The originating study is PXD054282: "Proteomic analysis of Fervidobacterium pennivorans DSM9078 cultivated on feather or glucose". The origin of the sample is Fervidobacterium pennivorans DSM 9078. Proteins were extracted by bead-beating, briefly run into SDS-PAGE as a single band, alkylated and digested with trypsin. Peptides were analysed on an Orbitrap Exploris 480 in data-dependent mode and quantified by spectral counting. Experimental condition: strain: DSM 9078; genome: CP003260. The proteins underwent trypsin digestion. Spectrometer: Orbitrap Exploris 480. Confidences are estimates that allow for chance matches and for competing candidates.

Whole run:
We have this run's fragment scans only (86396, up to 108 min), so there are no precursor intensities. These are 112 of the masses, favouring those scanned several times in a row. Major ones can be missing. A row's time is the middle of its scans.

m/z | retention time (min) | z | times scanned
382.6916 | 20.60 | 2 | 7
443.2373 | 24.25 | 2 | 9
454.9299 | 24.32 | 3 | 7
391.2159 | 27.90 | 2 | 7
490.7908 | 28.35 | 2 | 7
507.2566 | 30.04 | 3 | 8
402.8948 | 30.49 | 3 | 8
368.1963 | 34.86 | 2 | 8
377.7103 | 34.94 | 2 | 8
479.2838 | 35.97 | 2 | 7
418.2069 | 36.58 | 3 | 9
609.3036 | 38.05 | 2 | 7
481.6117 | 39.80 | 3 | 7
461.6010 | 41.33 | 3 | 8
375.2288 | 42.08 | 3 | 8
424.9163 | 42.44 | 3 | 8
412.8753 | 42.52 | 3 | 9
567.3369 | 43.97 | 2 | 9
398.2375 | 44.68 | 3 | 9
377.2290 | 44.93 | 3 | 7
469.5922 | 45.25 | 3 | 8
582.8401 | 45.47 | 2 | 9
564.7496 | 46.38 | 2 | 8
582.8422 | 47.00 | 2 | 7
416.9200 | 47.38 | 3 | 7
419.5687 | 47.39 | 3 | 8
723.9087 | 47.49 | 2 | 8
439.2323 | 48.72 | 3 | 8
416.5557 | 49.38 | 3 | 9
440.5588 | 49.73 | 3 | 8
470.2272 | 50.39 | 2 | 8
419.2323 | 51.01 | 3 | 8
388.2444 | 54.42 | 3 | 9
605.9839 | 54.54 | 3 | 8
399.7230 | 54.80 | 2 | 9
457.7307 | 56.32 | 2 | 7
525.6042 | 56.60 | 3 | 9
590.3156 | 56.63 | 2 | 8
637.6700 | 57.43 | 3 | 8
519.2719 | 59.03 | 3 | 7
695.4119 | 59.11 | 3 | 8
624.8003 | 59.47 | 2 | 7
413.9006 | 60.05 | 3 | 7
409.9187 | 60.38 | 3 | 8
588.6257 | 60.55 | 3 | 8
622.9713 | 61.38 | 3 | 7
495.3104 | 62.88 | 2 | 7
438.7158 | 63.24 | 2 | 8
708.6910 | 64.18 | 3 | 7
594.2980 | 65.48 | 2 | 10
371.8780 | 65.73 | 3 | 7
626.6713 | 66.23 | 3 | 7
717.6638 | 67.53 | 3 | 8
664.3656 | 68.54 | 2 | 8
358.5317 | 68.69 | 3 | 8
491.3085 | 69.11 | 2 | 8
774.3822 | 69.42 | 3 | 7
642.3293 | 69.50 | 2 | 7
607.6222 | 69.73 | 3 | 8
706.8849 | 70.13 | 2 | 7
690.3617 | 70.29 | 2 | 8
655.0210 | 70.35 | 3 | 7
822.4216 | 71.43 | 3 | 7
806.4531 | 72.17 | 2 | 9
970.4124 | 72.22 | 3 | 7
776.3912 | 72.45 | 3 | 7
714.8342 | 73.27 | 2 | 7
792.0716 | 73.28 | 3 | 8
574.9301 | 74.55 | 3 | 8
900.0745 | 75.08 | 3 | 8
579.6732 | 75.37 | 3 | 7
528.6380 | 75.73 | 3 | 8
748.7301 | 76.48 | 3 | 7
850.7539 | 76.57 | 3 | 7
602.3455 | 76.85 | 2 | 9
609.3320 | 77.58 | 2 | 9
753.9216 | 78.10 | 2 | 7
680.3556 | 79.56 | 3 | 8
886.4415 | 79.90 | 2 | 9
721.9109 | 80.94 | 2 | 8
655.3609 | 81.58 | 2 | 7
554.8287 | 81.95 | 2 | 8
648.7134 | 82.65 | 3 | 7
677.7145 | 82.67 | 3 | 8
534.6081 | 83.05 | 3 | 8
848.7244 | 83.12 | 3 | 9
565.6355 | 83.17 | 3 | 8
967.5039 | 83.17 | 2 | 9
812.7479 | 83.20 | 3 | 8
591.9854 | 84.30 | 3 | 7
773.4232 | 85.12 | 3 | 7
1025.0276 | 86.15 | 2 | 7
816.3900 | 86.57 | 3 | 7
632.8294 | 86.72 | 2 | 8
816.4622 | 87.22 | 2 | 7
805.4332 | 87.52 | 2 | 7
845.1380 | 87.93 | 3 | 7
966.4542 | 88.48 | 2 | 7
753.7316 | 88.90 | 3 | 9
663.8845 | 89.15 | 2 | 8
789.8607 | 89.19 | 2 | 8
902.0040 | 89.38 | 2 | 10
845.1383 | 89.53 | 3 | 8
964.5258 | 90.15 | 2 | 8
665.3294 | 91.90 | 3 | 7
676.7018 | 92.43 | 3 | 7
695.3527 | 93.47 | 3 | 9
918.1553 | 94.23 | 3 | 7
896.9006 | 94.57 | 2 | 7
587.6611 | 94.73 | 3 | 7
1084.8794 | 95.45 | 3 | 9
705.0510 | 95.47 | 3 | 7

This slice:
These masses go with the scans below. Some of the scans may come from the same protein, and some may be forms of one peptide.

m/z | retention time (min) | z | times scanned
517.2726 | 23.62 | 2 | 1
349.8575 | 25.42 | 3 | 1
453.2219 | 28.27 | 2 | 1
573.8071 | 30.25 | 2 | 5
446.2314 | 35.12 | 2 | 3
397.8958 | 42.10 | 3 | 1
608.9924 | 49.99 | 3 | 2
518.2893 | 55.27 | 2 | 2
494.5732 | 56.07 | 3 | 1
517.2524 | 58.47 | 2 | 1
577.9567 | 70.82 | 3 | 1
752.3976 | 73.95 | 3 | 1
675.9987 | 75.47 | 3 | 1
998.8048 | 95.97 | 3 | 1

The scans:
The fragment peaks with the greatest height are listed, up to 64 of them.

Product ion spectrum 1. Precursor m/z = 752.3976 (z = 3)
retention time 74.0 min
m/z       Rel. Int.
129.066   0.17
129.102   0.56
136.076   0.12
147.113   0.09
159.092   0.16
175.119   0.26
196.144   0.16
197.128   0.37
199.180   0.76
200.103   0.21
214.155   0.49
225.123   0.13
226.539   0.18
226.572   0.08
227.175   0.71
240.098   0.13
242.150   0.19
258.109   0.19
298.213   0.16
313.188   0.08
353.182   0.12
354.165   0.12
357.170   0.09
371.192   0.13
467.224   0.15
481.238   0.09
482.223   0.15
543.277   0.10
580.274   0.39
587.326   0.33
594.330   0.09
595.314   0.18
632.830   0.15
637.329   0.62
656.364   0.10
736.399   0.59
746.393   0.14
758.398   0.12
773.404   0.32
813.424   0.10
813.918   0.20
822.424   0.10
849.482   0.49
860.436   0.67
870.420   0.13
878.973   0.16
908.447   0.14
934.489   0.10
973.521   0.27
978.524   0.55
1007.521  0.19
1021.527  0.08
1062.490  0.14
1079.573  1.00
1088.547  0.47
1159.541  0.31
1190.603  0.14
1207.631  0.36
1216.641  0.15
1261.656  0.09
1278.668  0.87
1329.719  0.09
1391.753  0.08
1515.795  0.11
Top hit: QIEQIQGELKDISWGNQIR - 99%
Source protein: Peptide chain release factor 2 (prfB, H9UEY9)
Fragment annotation: 175.119: y1 +R, 587.326: y5, 773.404: y6 +W, 860.436: y7 +S, 973.521: y8 +I, 1088.547: y9 +D, 1216.641: y10 +K, 1329.719: y11 +L, 1515.795: y13 +GE, 758.398: y13^2, 822.424: y14^2 +Q, 878.973: y15^2 +I, 1007.521: y17^2 +EQ, 242.150: b2 +QI, 371.192: b3 +E, 656.364: y11-H2O^2, 813.424: y14-H2O^2, 813.918: y14-NH3^2, 934.489: y16-NH3^2, 225.123: b2-NH3, 353.182: b3-H2O, 354.165: b3-NH3, 481.238: b4-H2O, 482.223: b4-NH3, 594.330: b5-H2O, 595.314: b5-NH3, 908.447: b8-H2O, 1021.527: b9-H2O, 632.830: b11-H2O^2, 214.155: a2, 746.393: precursor-H2O^3, 159.092: Imm-W
Likely interfering peptide: ILAQTEIVGLYER (2+, m/z 752.92): 227.175: b2, 298.213: b3, 467.224: y3, 637.329: y5, 736.399: y6, 849.482: y7, 978.524: y8, 1079.573: y9, 1207.631: y10, 1278.668: y11, 1391.753: y12

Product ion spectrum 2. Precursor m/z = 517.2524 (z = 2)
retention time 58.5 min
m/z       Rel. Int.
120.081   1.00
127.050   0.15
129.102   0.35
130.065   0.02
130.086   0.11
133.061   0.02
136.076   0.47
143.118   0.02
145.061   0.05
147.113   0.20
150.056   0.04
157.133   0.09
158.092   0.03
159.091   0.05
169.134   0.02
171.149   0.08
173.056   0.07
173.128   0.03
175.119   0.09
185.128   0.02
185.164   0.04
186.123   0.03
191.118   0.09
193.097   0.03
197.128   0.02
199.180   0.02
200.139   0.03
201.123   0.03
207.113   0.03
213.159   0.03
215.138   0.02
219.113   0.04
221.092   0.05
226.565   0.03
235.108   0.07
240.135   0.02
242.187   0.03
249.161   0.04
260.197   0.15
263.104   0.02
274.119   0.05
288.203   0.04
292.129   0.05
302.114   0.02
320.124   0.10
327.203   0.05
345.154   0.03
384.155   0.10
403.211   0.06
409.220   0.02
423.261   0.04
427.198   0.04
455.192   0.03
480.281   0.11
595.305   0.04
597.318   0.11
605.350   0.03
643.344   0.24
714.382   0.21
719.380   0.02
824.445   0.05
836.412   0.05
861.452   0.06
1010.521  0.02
Top hit: GDFAYGYLK - 99%
Source protein: Peptide chain release factor 2 (prfB, H9UEY9)
Fragment annotation: 147.113: y1 +K, 260.197: y2 +L, 423.261: y3 +Y, 480.281: y4 +G, 643.344: y5 +Y, 714.382: y6 +A, 861.452: y7 +F, 173.056: b2 +GD, 320.124: b3 +F, 129.102: y1-H2O, 130.086: y1-NH3, 242.187: y2-H2O, 302.114: b3-H2O, 145.061: a2, 292.129: a3, 191.118: int FA-CO, 193.097: int YG-CO, 207.113: int AY-CO, 219.113: int FA, 221.092: int YG, 235.108: int AY, 263.104: int DF, 384.155: int YGY, 455.192: int AYGY, 120.081: Imm-F, 136.076: Imm-Y

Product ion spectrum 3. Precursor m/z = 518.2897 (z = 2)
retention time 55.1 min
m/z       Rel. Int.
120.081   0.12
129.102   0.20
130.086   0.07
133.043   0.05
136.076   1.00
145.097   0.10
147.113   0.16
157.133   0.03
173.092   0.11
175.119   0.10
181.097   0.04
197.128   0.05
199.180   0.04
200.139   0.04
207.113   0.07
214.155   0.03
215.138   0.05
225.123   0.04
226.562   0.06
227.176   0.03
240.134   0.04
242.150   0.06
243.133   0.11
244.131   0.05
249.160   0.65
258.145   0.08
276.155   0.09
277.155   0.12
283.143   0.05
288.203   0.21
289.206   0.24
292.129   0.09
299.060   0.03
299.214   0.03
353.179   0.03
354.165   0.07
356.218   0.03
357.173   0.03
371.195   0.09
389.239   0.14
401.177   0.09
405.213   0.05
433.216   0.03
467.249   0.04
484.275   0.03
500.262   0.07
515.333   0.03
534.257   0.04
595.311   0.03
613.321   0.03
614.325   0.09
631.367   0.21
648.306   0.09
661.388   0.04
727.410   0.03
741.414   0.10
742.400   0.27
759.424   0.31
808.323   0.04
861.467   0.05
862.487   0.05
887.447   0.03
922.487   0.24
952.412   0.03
Top hit: LYQLELEK - 99%
Source protein: Peptide chain release factor 2 (prfB, H9UEY9)
Fragment annotation: 147.113: y1 +K, 276.155: y2 +E, 389.239: y3 +L, 631.367: y5 +LE, 759.424: y6 +Q, 922.487: y7 +Y, 277.155: b2 +LY, 405.213: b3 +Q, 129.102: y1-H2O, 130.086: y1-NH3, 258.145: y2-H2O, 741.414: y6-H2O, 249.160: a2, 214.155: int QL-CO, 215.138: int LE-CO, 225.123: int LE-H2O, 242.150: int QL, 243.133: int LE, 292.129: int YQ, 353.179: int QLE-H2O, 356.218: int LEL, 371.195: int QLE, 484.275: int QLEL, 534.257: int YQLE, 136.076: Imm-Y

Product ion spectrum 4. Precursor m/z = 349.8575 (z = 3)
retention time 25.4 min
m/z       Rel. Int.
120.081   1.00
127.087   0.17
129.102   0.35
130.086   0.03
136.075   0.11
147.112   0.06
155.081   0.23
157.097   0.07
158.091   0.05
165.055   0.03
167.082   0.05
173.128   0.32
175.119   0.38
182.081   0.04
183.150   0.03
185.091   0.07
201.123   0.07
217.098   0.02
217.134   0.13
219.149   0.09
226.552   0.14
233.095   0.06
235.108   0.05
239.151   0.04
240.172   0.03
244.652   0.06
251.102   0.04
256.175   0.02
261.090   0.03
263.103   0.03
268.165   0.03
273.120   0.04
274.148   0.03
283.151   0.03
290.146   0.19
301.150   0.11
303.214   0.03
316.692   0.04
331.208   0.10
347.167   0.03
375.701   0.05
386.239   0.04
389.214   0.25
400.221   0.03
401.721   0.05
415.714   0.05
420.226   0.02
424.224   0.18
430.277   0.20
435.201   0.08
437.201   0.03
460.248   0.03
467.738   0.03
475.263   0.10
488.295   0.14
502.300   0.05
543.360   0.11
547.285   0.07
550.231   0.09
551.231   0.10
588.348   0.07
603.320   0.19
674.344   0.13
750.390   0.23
Top hit: ISPFDANKR - 99%
Source protein: Peptide chain release factor 2 (prfB, H9UEY9)
Fragment annotation: 175.119: y1 +R, 303.214: y2 +K, 488.295: y4 +AN, 244.652: y4^2, 603.320: y5 +D, 750.390: y6 +F, 375.701: y6^2, 424.224: y7^2 +P, 283.151: y7^3, 467.738: y8^2 +S, 201.123: b2 +IS, 158.091: y1-NH3, 415.714: y7-NH3^2, 173.128: a2, 157.097: int SP-CO, 167.082: int SP-H2O, 185.091: int SP, 235.108: int FD-CO, 263.103: int FD, 120.081: Imm-F
Likely interfering peptide: FVKGDIVDR (3+, m/z 350.20): 290.146: y2, 389.214: y3, 502.300: y4, 547.285: b5, 674.344: y6

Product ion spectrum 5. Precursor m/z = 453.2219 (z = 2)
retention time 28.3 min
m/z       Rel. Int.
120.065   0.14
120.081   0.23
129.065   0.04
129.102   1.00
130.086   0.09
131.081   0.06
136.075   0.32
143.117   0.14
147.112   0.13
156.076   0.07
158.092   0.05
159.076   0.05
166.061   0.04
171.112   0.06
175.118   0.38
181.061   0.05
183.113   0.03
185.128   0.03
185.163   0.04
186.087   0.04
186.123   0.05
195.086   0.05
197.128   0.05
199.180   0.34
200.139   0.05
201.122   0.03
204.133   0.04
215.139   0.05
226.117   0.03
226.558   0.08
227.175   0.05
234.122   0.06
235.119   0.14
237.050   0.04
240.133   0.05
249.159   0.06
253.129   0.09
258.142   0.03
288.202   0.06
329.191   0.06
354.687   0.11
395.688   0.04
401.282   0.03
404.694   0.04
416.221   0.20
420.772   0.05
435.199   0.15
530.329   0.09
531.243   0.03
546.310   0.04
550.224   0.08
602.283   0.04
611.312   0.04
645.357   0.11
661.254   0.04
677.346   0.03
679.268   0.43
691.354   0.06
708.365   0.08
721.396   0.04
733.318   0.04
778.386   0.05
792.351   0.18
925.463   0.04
Top hit: IIEDMER - 99%
Source protein: Peptide chain release factor 2 (prfB, H9UEY9)
Fragment annotation: 175.118: y1 +R, 435.199: y3 +ME, 550.224: y4 +D, 679.268: y5 +E, 792.351: y6 +I, 227.175: b2 +II, 602.283: b5 +EDM, 158.092: y1-NH3, 661.254: y5-H2O, 199.180: a2

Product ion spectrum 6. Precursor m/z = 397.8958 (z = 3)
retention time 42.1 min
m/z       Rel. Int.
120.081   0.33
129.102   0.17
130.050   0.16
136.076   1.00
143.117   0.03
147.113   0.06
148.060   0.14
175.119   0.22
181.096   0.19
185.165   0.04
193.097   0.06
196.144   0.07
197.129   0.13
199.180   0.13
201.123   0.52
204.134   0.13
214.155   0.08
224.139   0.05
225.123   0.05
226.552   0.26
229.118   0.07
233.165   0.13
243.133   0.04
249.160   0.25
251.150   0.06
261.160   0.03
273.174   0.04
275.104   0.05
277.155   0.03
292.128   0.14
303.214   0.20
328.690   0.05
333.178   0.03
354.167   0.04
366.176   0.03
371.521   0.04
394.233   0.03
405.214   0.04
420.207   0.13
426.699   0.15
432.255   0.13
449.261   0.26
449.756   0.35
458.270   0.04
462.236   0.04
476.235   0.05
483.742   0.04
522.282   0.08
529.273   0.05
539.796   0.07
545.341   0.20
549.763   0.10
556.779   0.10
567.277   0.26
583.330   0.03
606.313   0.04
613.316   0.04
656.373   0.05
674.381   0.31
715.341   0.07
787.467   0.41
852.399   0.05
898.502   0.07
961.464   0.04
Compared with scan 3, this peptide measures about 156.10 Da heavier. The peaks in common include that scan's b2 and b3. Shifted by that mass: that scan's y1 to 303.214 (y2 here), y2 to 432.255 (y3 here), y3 to 545.341 (y4 here), y5 to 787.467 (y6 here).
Top hit: LYQLELEKR - 99%
Source protein: Peptide chain release factor 2 (prfB, H9UEY9)
Fragment annotation: 175.119: y1 +R, 303.214: y2 +K, 432.255: y3 +E, 545.341: y4 +L, 273.174: y4^2, 674.381: y5 +E, 787.467: y6 +L, 394.233: y6^2, 458.270: y7^2 +Q, 539.796: y8^2 +Y, 277.155: b2 +LY, 405.214: b3 +Q, 656.373: y5-H2O, 328.690: y5-H2O^2, 898.502: y7-NH3, 449.261: y7-H2O^2, 449.756: y7-NH3^2, 249.160: a2, 225.123: int LE-H2O, 243.133: int LE, 292.128: int YQ, 136.076: Imm-Y

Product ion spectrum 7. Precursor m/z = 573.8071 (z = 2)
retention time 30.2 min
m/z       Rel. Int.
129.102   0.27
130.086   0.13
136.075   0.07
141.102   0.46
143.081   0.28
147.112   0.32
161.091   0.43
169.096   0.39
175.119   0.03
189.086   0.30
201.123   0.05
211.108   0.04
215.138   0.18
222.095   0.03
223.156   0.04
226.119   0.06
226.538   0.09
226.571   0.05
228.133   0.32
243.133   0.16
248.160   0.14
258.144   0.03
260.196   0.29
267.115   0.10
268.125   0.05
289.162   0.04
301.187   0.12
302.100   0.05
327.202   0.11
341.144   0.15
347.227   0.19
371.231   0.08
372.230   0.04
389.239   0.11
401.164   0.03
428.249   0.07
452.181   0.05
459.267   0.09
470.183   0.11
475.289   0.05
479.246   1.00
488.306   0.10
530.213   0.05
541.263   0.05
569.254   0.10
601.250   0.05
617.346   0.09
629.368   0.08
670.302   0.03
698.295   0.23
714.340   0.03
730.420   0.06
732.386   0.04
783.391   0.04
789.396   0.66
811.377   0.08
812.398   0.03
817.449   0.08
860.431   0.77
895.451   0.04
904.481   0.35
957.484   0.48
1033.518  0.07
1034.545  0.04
Top hit: no peptide assigned

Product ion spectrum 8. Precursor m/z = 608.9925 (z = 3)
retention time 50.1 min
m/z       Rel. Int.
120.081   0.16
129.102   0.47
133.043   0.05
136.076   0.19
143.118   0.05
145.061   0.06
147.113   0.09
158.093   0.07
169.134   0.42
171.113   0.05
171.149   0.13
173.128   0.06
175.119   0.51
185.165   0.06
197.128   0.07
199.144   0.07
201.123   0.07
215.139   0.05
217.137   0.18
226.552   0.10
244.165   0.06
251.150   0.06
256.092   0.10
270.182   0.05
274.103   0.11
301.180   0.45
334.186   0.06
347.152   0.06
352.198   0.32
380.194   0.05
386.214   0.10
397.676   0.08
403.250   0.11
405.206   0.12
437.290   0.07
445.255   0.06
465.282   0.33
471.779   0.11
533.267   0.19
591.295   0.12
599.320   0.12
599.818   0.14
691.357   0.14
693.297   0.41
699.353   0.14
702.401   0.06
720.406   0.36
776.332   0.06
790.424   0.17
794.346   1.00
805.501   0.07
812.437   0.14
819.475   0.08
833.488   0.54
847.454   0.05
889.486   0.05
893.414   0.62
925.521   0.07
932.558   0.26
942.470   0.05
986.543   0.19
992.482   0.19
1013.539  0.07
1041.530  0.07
Top hit: ITHLPTGIVVTC(cam)QTER - 99%
Source protein: Peptide chain release factor 2 (prfB, H9UEY9)
Fragment annotation: 175.119: y1 +R, 405.206: y3 +TE, 533.267: y4 +Q, 693.297: y5 +C(cam), 347.152: y5^2, 794.346: y6 +T, 397.676: y6^2, 893.414: y7 +V, 992.482: y8 +V, 215.139: b2 +IT, 352.198: b3 +H, 465.282: b4 +L, 720.406: b7 +PTG, 833.488: b8 +I, 932.558: b9 +V, 158.093: y1-NH3, 776.332: y6-H2O, 197.128: b2-H2O, 334.186: b3-H2O, 437.290: a4, 143.118: int GI-CO, 171.113: int GI, 171.149: int VV-CO, 173.128: int VT-CO, 199.144: int VV, 201.123: int VT, 251.150: int HL, 270.182: int GIV, 133.043: Imm-C(cam)

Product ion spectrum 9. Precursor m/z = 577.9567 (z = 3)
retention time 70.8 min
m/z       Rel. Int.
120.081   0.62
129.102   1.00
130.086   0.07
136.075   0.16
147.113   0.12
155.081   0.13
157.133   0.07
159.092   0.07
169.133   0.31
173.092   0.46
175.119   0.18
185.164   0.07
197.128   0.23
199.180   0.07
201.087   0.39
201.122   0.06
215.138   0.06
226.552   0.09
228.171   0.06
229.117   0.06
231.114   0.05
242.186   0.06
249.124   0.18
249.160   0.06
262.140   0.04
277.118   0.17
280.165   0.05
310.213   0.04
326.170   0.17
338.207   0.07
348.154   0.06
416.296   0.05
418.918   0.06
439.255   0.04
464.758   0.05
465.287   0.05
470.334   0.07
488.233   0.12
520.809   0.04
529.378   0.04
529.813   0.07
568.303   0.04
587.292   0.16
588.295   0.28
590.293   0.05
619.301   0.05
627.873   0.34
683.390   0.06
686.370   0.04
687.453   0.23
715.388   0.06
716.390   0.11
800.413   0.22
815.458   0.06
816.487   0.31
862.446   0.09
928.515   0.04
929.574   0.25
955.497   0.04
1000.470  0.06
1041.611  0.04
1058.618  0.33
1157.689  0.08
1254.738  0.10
Top hit: KFDDIIEVFHPEDK - 90%
Source protein: Peptide chain release factor 2 (prfB, H9UEY9)
Fragment annotation: 147.113: y1 +K, 262.140: y2 +D, 488.233: y4 +PE, 1000.470: y8, 619.301: b5, 129.102: y1-H2O, 130.086: y1-NH3, 120.081: Imm-F

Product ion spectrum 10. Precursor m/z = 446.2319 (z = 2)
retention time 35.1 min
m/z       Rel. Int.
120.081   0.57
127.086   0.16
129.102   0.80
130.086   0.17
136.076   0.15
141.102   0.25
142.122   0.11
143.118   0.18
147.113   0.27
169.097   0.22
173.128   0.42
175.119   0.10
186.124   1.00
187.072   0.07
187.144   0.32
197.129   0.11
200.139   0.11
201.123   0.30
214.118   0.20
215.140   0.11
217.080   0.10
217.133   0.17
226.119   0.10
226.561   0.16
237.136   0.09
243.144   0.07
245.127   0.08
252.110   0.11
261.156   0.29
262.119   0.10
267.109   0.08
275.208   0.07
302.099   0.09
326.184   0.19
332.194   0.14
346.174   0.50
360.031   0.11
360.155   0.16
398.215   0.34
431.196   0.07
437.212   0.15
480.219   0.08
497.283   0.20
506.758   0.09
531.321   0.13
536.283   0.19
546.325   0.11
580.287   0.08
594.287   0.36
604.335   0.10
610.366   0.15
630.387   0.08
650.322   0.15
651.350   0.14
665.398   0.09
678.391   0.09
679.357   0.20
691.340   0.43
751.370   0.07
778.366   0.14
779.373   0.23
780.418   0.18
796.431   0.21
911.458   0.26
Against scan 4, the neutral mass is about 156.10 Da lighter. Shared peaks include that scan's b2. Moved by the same mass, divided by the ion's charge: that scan's y2 to 147.113 (y1 here), y4 to 332.194 (y3 here), y6 to 594.287 (y5 here), y7^2 to 346.174 (y6^2 here).
Top hit: ISPFDANK - 99%
Source protein: Peptide chain release factor 2 (prfB, H9UEY9)
Fragment annotation: 147.113: y1 +K, 261.156: y2 +N, 332.194: y3 +A, 594.287: y5 +FD, 691.340: y6 +P, 346.174: y6^2, 778.366: y7 +S, 201.123: b2 +IS, 129.102: y1-H2O, 130.086: y1-NH3, 243.144: y2-H2O, 173.128: a2, 360.155: int PFD, 120.081: Imm-F
Likely interfering peptide: NVLTDGEIVHNK (3+, m/z 446.91): 214.118: b2, 398.215: y3, 497.283: y4, 610.366: y5, 796.431: y7, 911.458: y8

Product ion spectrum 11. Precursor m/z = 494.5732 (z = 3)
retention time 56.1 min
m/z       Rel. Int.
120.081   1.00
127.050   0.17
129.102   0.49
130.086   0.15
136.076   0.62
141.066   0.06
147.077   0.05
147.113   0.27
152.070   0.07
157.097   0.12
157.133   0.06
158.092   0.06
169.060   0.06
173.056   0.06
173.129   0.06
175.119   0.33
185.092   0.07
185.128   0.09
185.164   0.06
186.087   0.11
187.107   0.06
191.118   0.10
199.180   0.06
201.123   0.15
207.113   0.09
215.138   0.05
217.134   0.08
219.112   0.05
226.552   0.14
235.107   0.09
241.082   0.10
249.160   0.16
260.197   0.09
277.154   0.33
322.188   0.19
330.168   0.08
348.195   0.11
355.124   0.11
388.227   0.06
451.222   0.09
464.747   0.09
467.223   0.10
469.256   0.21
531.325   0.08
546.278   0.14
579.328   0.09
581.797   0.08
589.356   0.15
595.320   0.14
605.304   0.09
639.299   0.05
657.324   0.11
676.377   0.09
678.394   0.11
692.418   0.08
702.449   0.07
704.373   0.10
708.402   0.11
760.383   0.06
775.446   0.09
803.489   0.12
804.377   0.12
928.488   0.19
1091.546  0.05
Relative to scan 2, this peptide measures about 448.21 Da heavier. Recurring here: that scan's b2. Moved by the same mass: that scan's y1 to 595.320 (y4 here), y2 to 708.402 (y5 here), y4 to 928.488 (y7 here), y5 to 1091.546 (y8 here).
Top hit: GDFAYGYLKYER - 99%
Source protein: Peptide chain release factor 2 (prfB, H9UEY9)
Fragment annotation: 175.119: y1 +R, 467.223: y3 +YE, 595.320: y4 +K, 708.402: y5 +L, 928.488: y7 +GY, 464.747: y7^2, 1091.546: y8 +Y, 546.278: y8^2, 581.797: y9^2 +A, 173.056: b2 +GD, 158.092: y1-NH3, 120.081: Imm-F, 136.076: Imm-Y
Likely interfering peptide: VDRFSVPFDLKR (3+, m/z 493.61): 531.325: y4, 605.304: b5, 678.394: y5, 704.373: b6, 775.446: y6

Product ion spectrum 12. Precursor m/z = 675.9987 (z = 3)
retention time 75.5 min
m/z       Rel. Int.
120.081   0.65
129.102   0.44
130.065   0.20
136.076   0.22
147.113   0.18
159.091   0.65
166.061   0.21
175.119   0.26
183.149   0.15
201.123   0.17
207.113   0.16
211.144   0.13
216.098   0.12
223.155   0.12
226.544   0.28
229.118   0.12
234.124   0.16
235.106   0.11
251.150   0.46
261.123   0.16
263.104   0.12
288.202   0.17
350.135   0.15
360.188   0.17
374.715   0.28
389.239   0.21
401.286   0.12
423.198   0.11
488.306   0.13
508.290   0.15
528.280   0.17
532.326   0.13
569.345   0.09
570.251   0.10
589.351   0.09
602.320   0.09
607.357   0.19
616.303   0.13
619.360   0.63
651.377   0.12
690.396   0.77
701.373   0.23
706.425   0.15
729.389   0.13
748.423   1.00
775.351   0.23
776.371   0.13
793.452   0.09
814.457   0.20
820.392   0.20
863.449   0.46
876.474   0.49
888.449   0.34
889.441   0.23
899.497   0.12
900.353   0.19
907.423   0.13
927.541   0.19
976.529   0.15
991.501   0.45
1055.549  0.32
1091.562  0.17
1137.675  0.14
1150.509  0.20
Top hit: IHPGAGGTESQDWASMLLR - 99%
Source protein: Peptide chain release factor 2 (prfB, H9UEY9)
Fragment annotation: 175.119: y1 +R, 288.202: y2 +L, 401.286: y3 +L, 532.326: y4 +M, 619.360: y5 +S, 690.396: y6 +A, 876.474: y7 +W, 991.501: y8 +D, 251.150: b2 +IH, 820.392: b9, 907.423: b10 +S, 1150.509: b12 +QD, 223.155: a2, 216.098: int GGT, 159.091: Imm-W

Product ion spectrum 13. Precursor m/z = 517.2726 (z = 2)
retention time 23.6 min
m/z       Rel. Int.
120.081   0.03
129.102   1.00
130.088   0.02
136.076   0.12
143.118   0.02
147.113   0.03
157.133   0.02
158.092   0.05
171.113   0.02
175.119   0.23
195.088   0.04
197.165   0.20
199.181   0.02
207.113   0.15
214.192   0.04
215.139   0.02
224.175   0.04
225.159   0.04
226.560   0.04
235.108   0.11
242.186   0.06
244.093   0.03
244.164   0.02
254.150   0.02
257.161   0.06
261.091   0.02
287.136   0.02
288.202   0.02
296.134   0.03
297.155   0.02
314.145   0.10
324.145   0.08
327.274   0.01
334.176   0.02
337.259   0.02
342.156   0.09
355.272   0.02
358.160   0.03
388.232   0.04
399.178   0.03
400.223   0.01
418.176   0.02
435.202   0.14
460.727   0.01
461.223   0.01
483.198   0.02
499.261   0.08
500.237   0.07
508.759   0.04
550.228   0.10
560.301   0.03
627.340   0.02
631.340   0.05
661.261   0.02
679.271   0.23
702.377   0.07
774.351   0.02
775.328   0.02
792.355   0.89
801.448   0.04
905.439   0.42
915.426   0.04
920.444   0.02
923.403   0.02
Relative to scan 5, the neutral mass is about 128.10 Da heavier. Shared peaks include scan 5's y1, y3, y4, y5 and y6. Moved by the same mass: scan 5's b2 to 355.272 (b3 here).
Top hit: KIIEDMER - 99%
Source protein: Peptide chain release factor 2 (prfB, H9UEY9)
Fragment annotation: 175.119: y1 +R, 435.202: y3 +ME, 550.228: y4 +D, 679.271: y5 +E, 792.355: y6 +I, 905.439: y7 +I, 242.186: b2 +KI, 355.272: b3 +I, 158.092: y1-NH3, 287.136: y2-NH3, 418.176: y3-NH3, 661.261: y5-H2O, 774.351: y6-H2O, 775.328: y6-NH3, 224.175: b2-H2O, 225.159: b2-NH3, 337.259: b3-H2O, 214.192: a2, 327.274: a3, 508.759: precursor-NH3^2, 261.091: int ME, 358.160: int IED

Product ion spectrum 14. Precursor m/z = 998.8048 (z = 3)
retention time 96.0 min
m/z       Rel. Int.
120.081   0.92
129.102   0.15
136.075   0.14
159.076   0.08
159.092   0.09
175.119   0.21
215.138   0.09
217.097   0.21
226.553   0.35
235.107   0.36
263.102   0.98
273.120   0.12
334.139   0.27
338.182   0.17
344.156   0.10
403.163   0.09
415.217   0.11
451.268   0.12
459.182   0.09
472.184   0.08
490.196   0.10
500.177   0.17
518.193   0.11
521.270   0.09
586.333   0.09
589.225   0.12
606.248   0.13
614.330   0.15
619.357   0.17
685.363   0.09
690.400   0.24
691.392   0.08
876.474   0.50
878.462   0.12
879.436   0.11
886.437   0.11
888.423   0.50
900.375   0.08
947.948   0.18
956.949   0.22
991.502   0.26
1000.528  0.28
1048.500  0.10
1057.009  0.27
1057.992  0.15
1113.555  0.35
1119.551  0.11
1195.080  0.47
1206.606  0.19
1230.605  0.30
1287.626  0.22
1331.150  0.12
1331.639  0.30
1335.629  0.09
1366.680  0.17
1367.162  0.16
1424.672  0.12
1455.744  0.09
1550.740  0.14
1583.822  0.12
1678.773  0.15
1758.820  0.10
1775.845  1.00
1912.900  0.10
Relative to scan 12, the neutral mass is about 968.42 Da heavier. Shared peaks include scan 12's y1, y5, y6, y7 and y8.
Top hit: FDASNAYLSIHPGAGGTESQDWASMLLR - 99%
Source protein: Peptide chain release factor 2 (prfB, H9UEY9)
Fragment annotation: 175.119: y1 +R, 619.357: y5, 690.400: y6 +A, 876.474: y7 +W, 991.502: y8 +D, 1119.551: y9 +Q, 1206.606: y10 +S, 1335.629: y11 +E, 1550.740: y14 +GGT, 1678.773: y16 +GA, 1775.845: y17 +P, 888.423: y17^2, 1912.900: y18 +H, 956.949: y18^2, 1057.009: y20^2 +SI, 1113.555: y21^2 +L, 1195.080: y22^2 +Y, 1230.605: y23^2 +A, 1287.626: y24^2 +N, 1331.150: y25^2 +S, 1366.680: y26^2 +A, 263.102: b2 +FD, 334.139: b3 +A, 606.248: b6 +SNA, 1758.820: y17-NH3, 947.948: y18-H2O^2, 1048.500: y20-NH3^2, 403.163: b4-H2O, 518.193: b5-NH3, 589.225: b6-NH3, 235.107: a2, 159.076: int AS, 273.120: int ASN, 338.182: int SIH, 344.156: int ASNA, 451.268: int LSIH, 120.081: Imm-F, 136.075: Imm-Y, 159.092: Imm-W

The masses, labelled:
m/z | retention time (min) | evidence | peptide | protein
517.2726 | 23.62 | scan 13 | KIIEDMER | prfB
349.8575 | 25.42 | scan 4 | ISPFDANKR | prfB
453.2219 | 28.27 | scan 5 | IIEDMER | prfB
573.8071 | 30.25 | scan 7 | unknown | -
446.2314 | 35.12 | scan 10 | ISPFDANK | prfB
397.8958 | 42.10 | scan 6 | LYQLELEKR | prfB
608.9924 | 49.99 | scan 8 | ITHLPTGIVVTC(cam)QTER | prfB
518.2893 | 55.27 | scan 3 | LYQLELEK | prfB
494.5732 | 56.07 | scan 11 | GDFAYGYLKYER | prfB
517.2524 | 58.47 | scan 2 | GDFAYGYLK | prfB
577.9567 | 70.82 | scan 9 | KFDDIIEVFHPEDK | prfB
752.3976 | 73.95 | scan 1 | QIEQIQGELKDISWGNQIR | prfB
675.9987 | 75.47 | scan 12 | IHPGAGGTESQDWASMLLR | prfB
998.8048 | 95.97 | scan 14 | FDASNAYLSIHPGAGGTESQDWASMLLR | prfB

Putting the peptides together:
- Scans 1, 2, 3, 4, 5, 6, 8, 9, 10, 11, 12, 13 and 14: 13 peptides of Peptide chain release factor 2 (prfB, H9UEY9). These scans cover residues 16-29, 64-71, 120-147, 182-193, 201-209, 260-275, 292-300 and 303-321 of its 369 residues.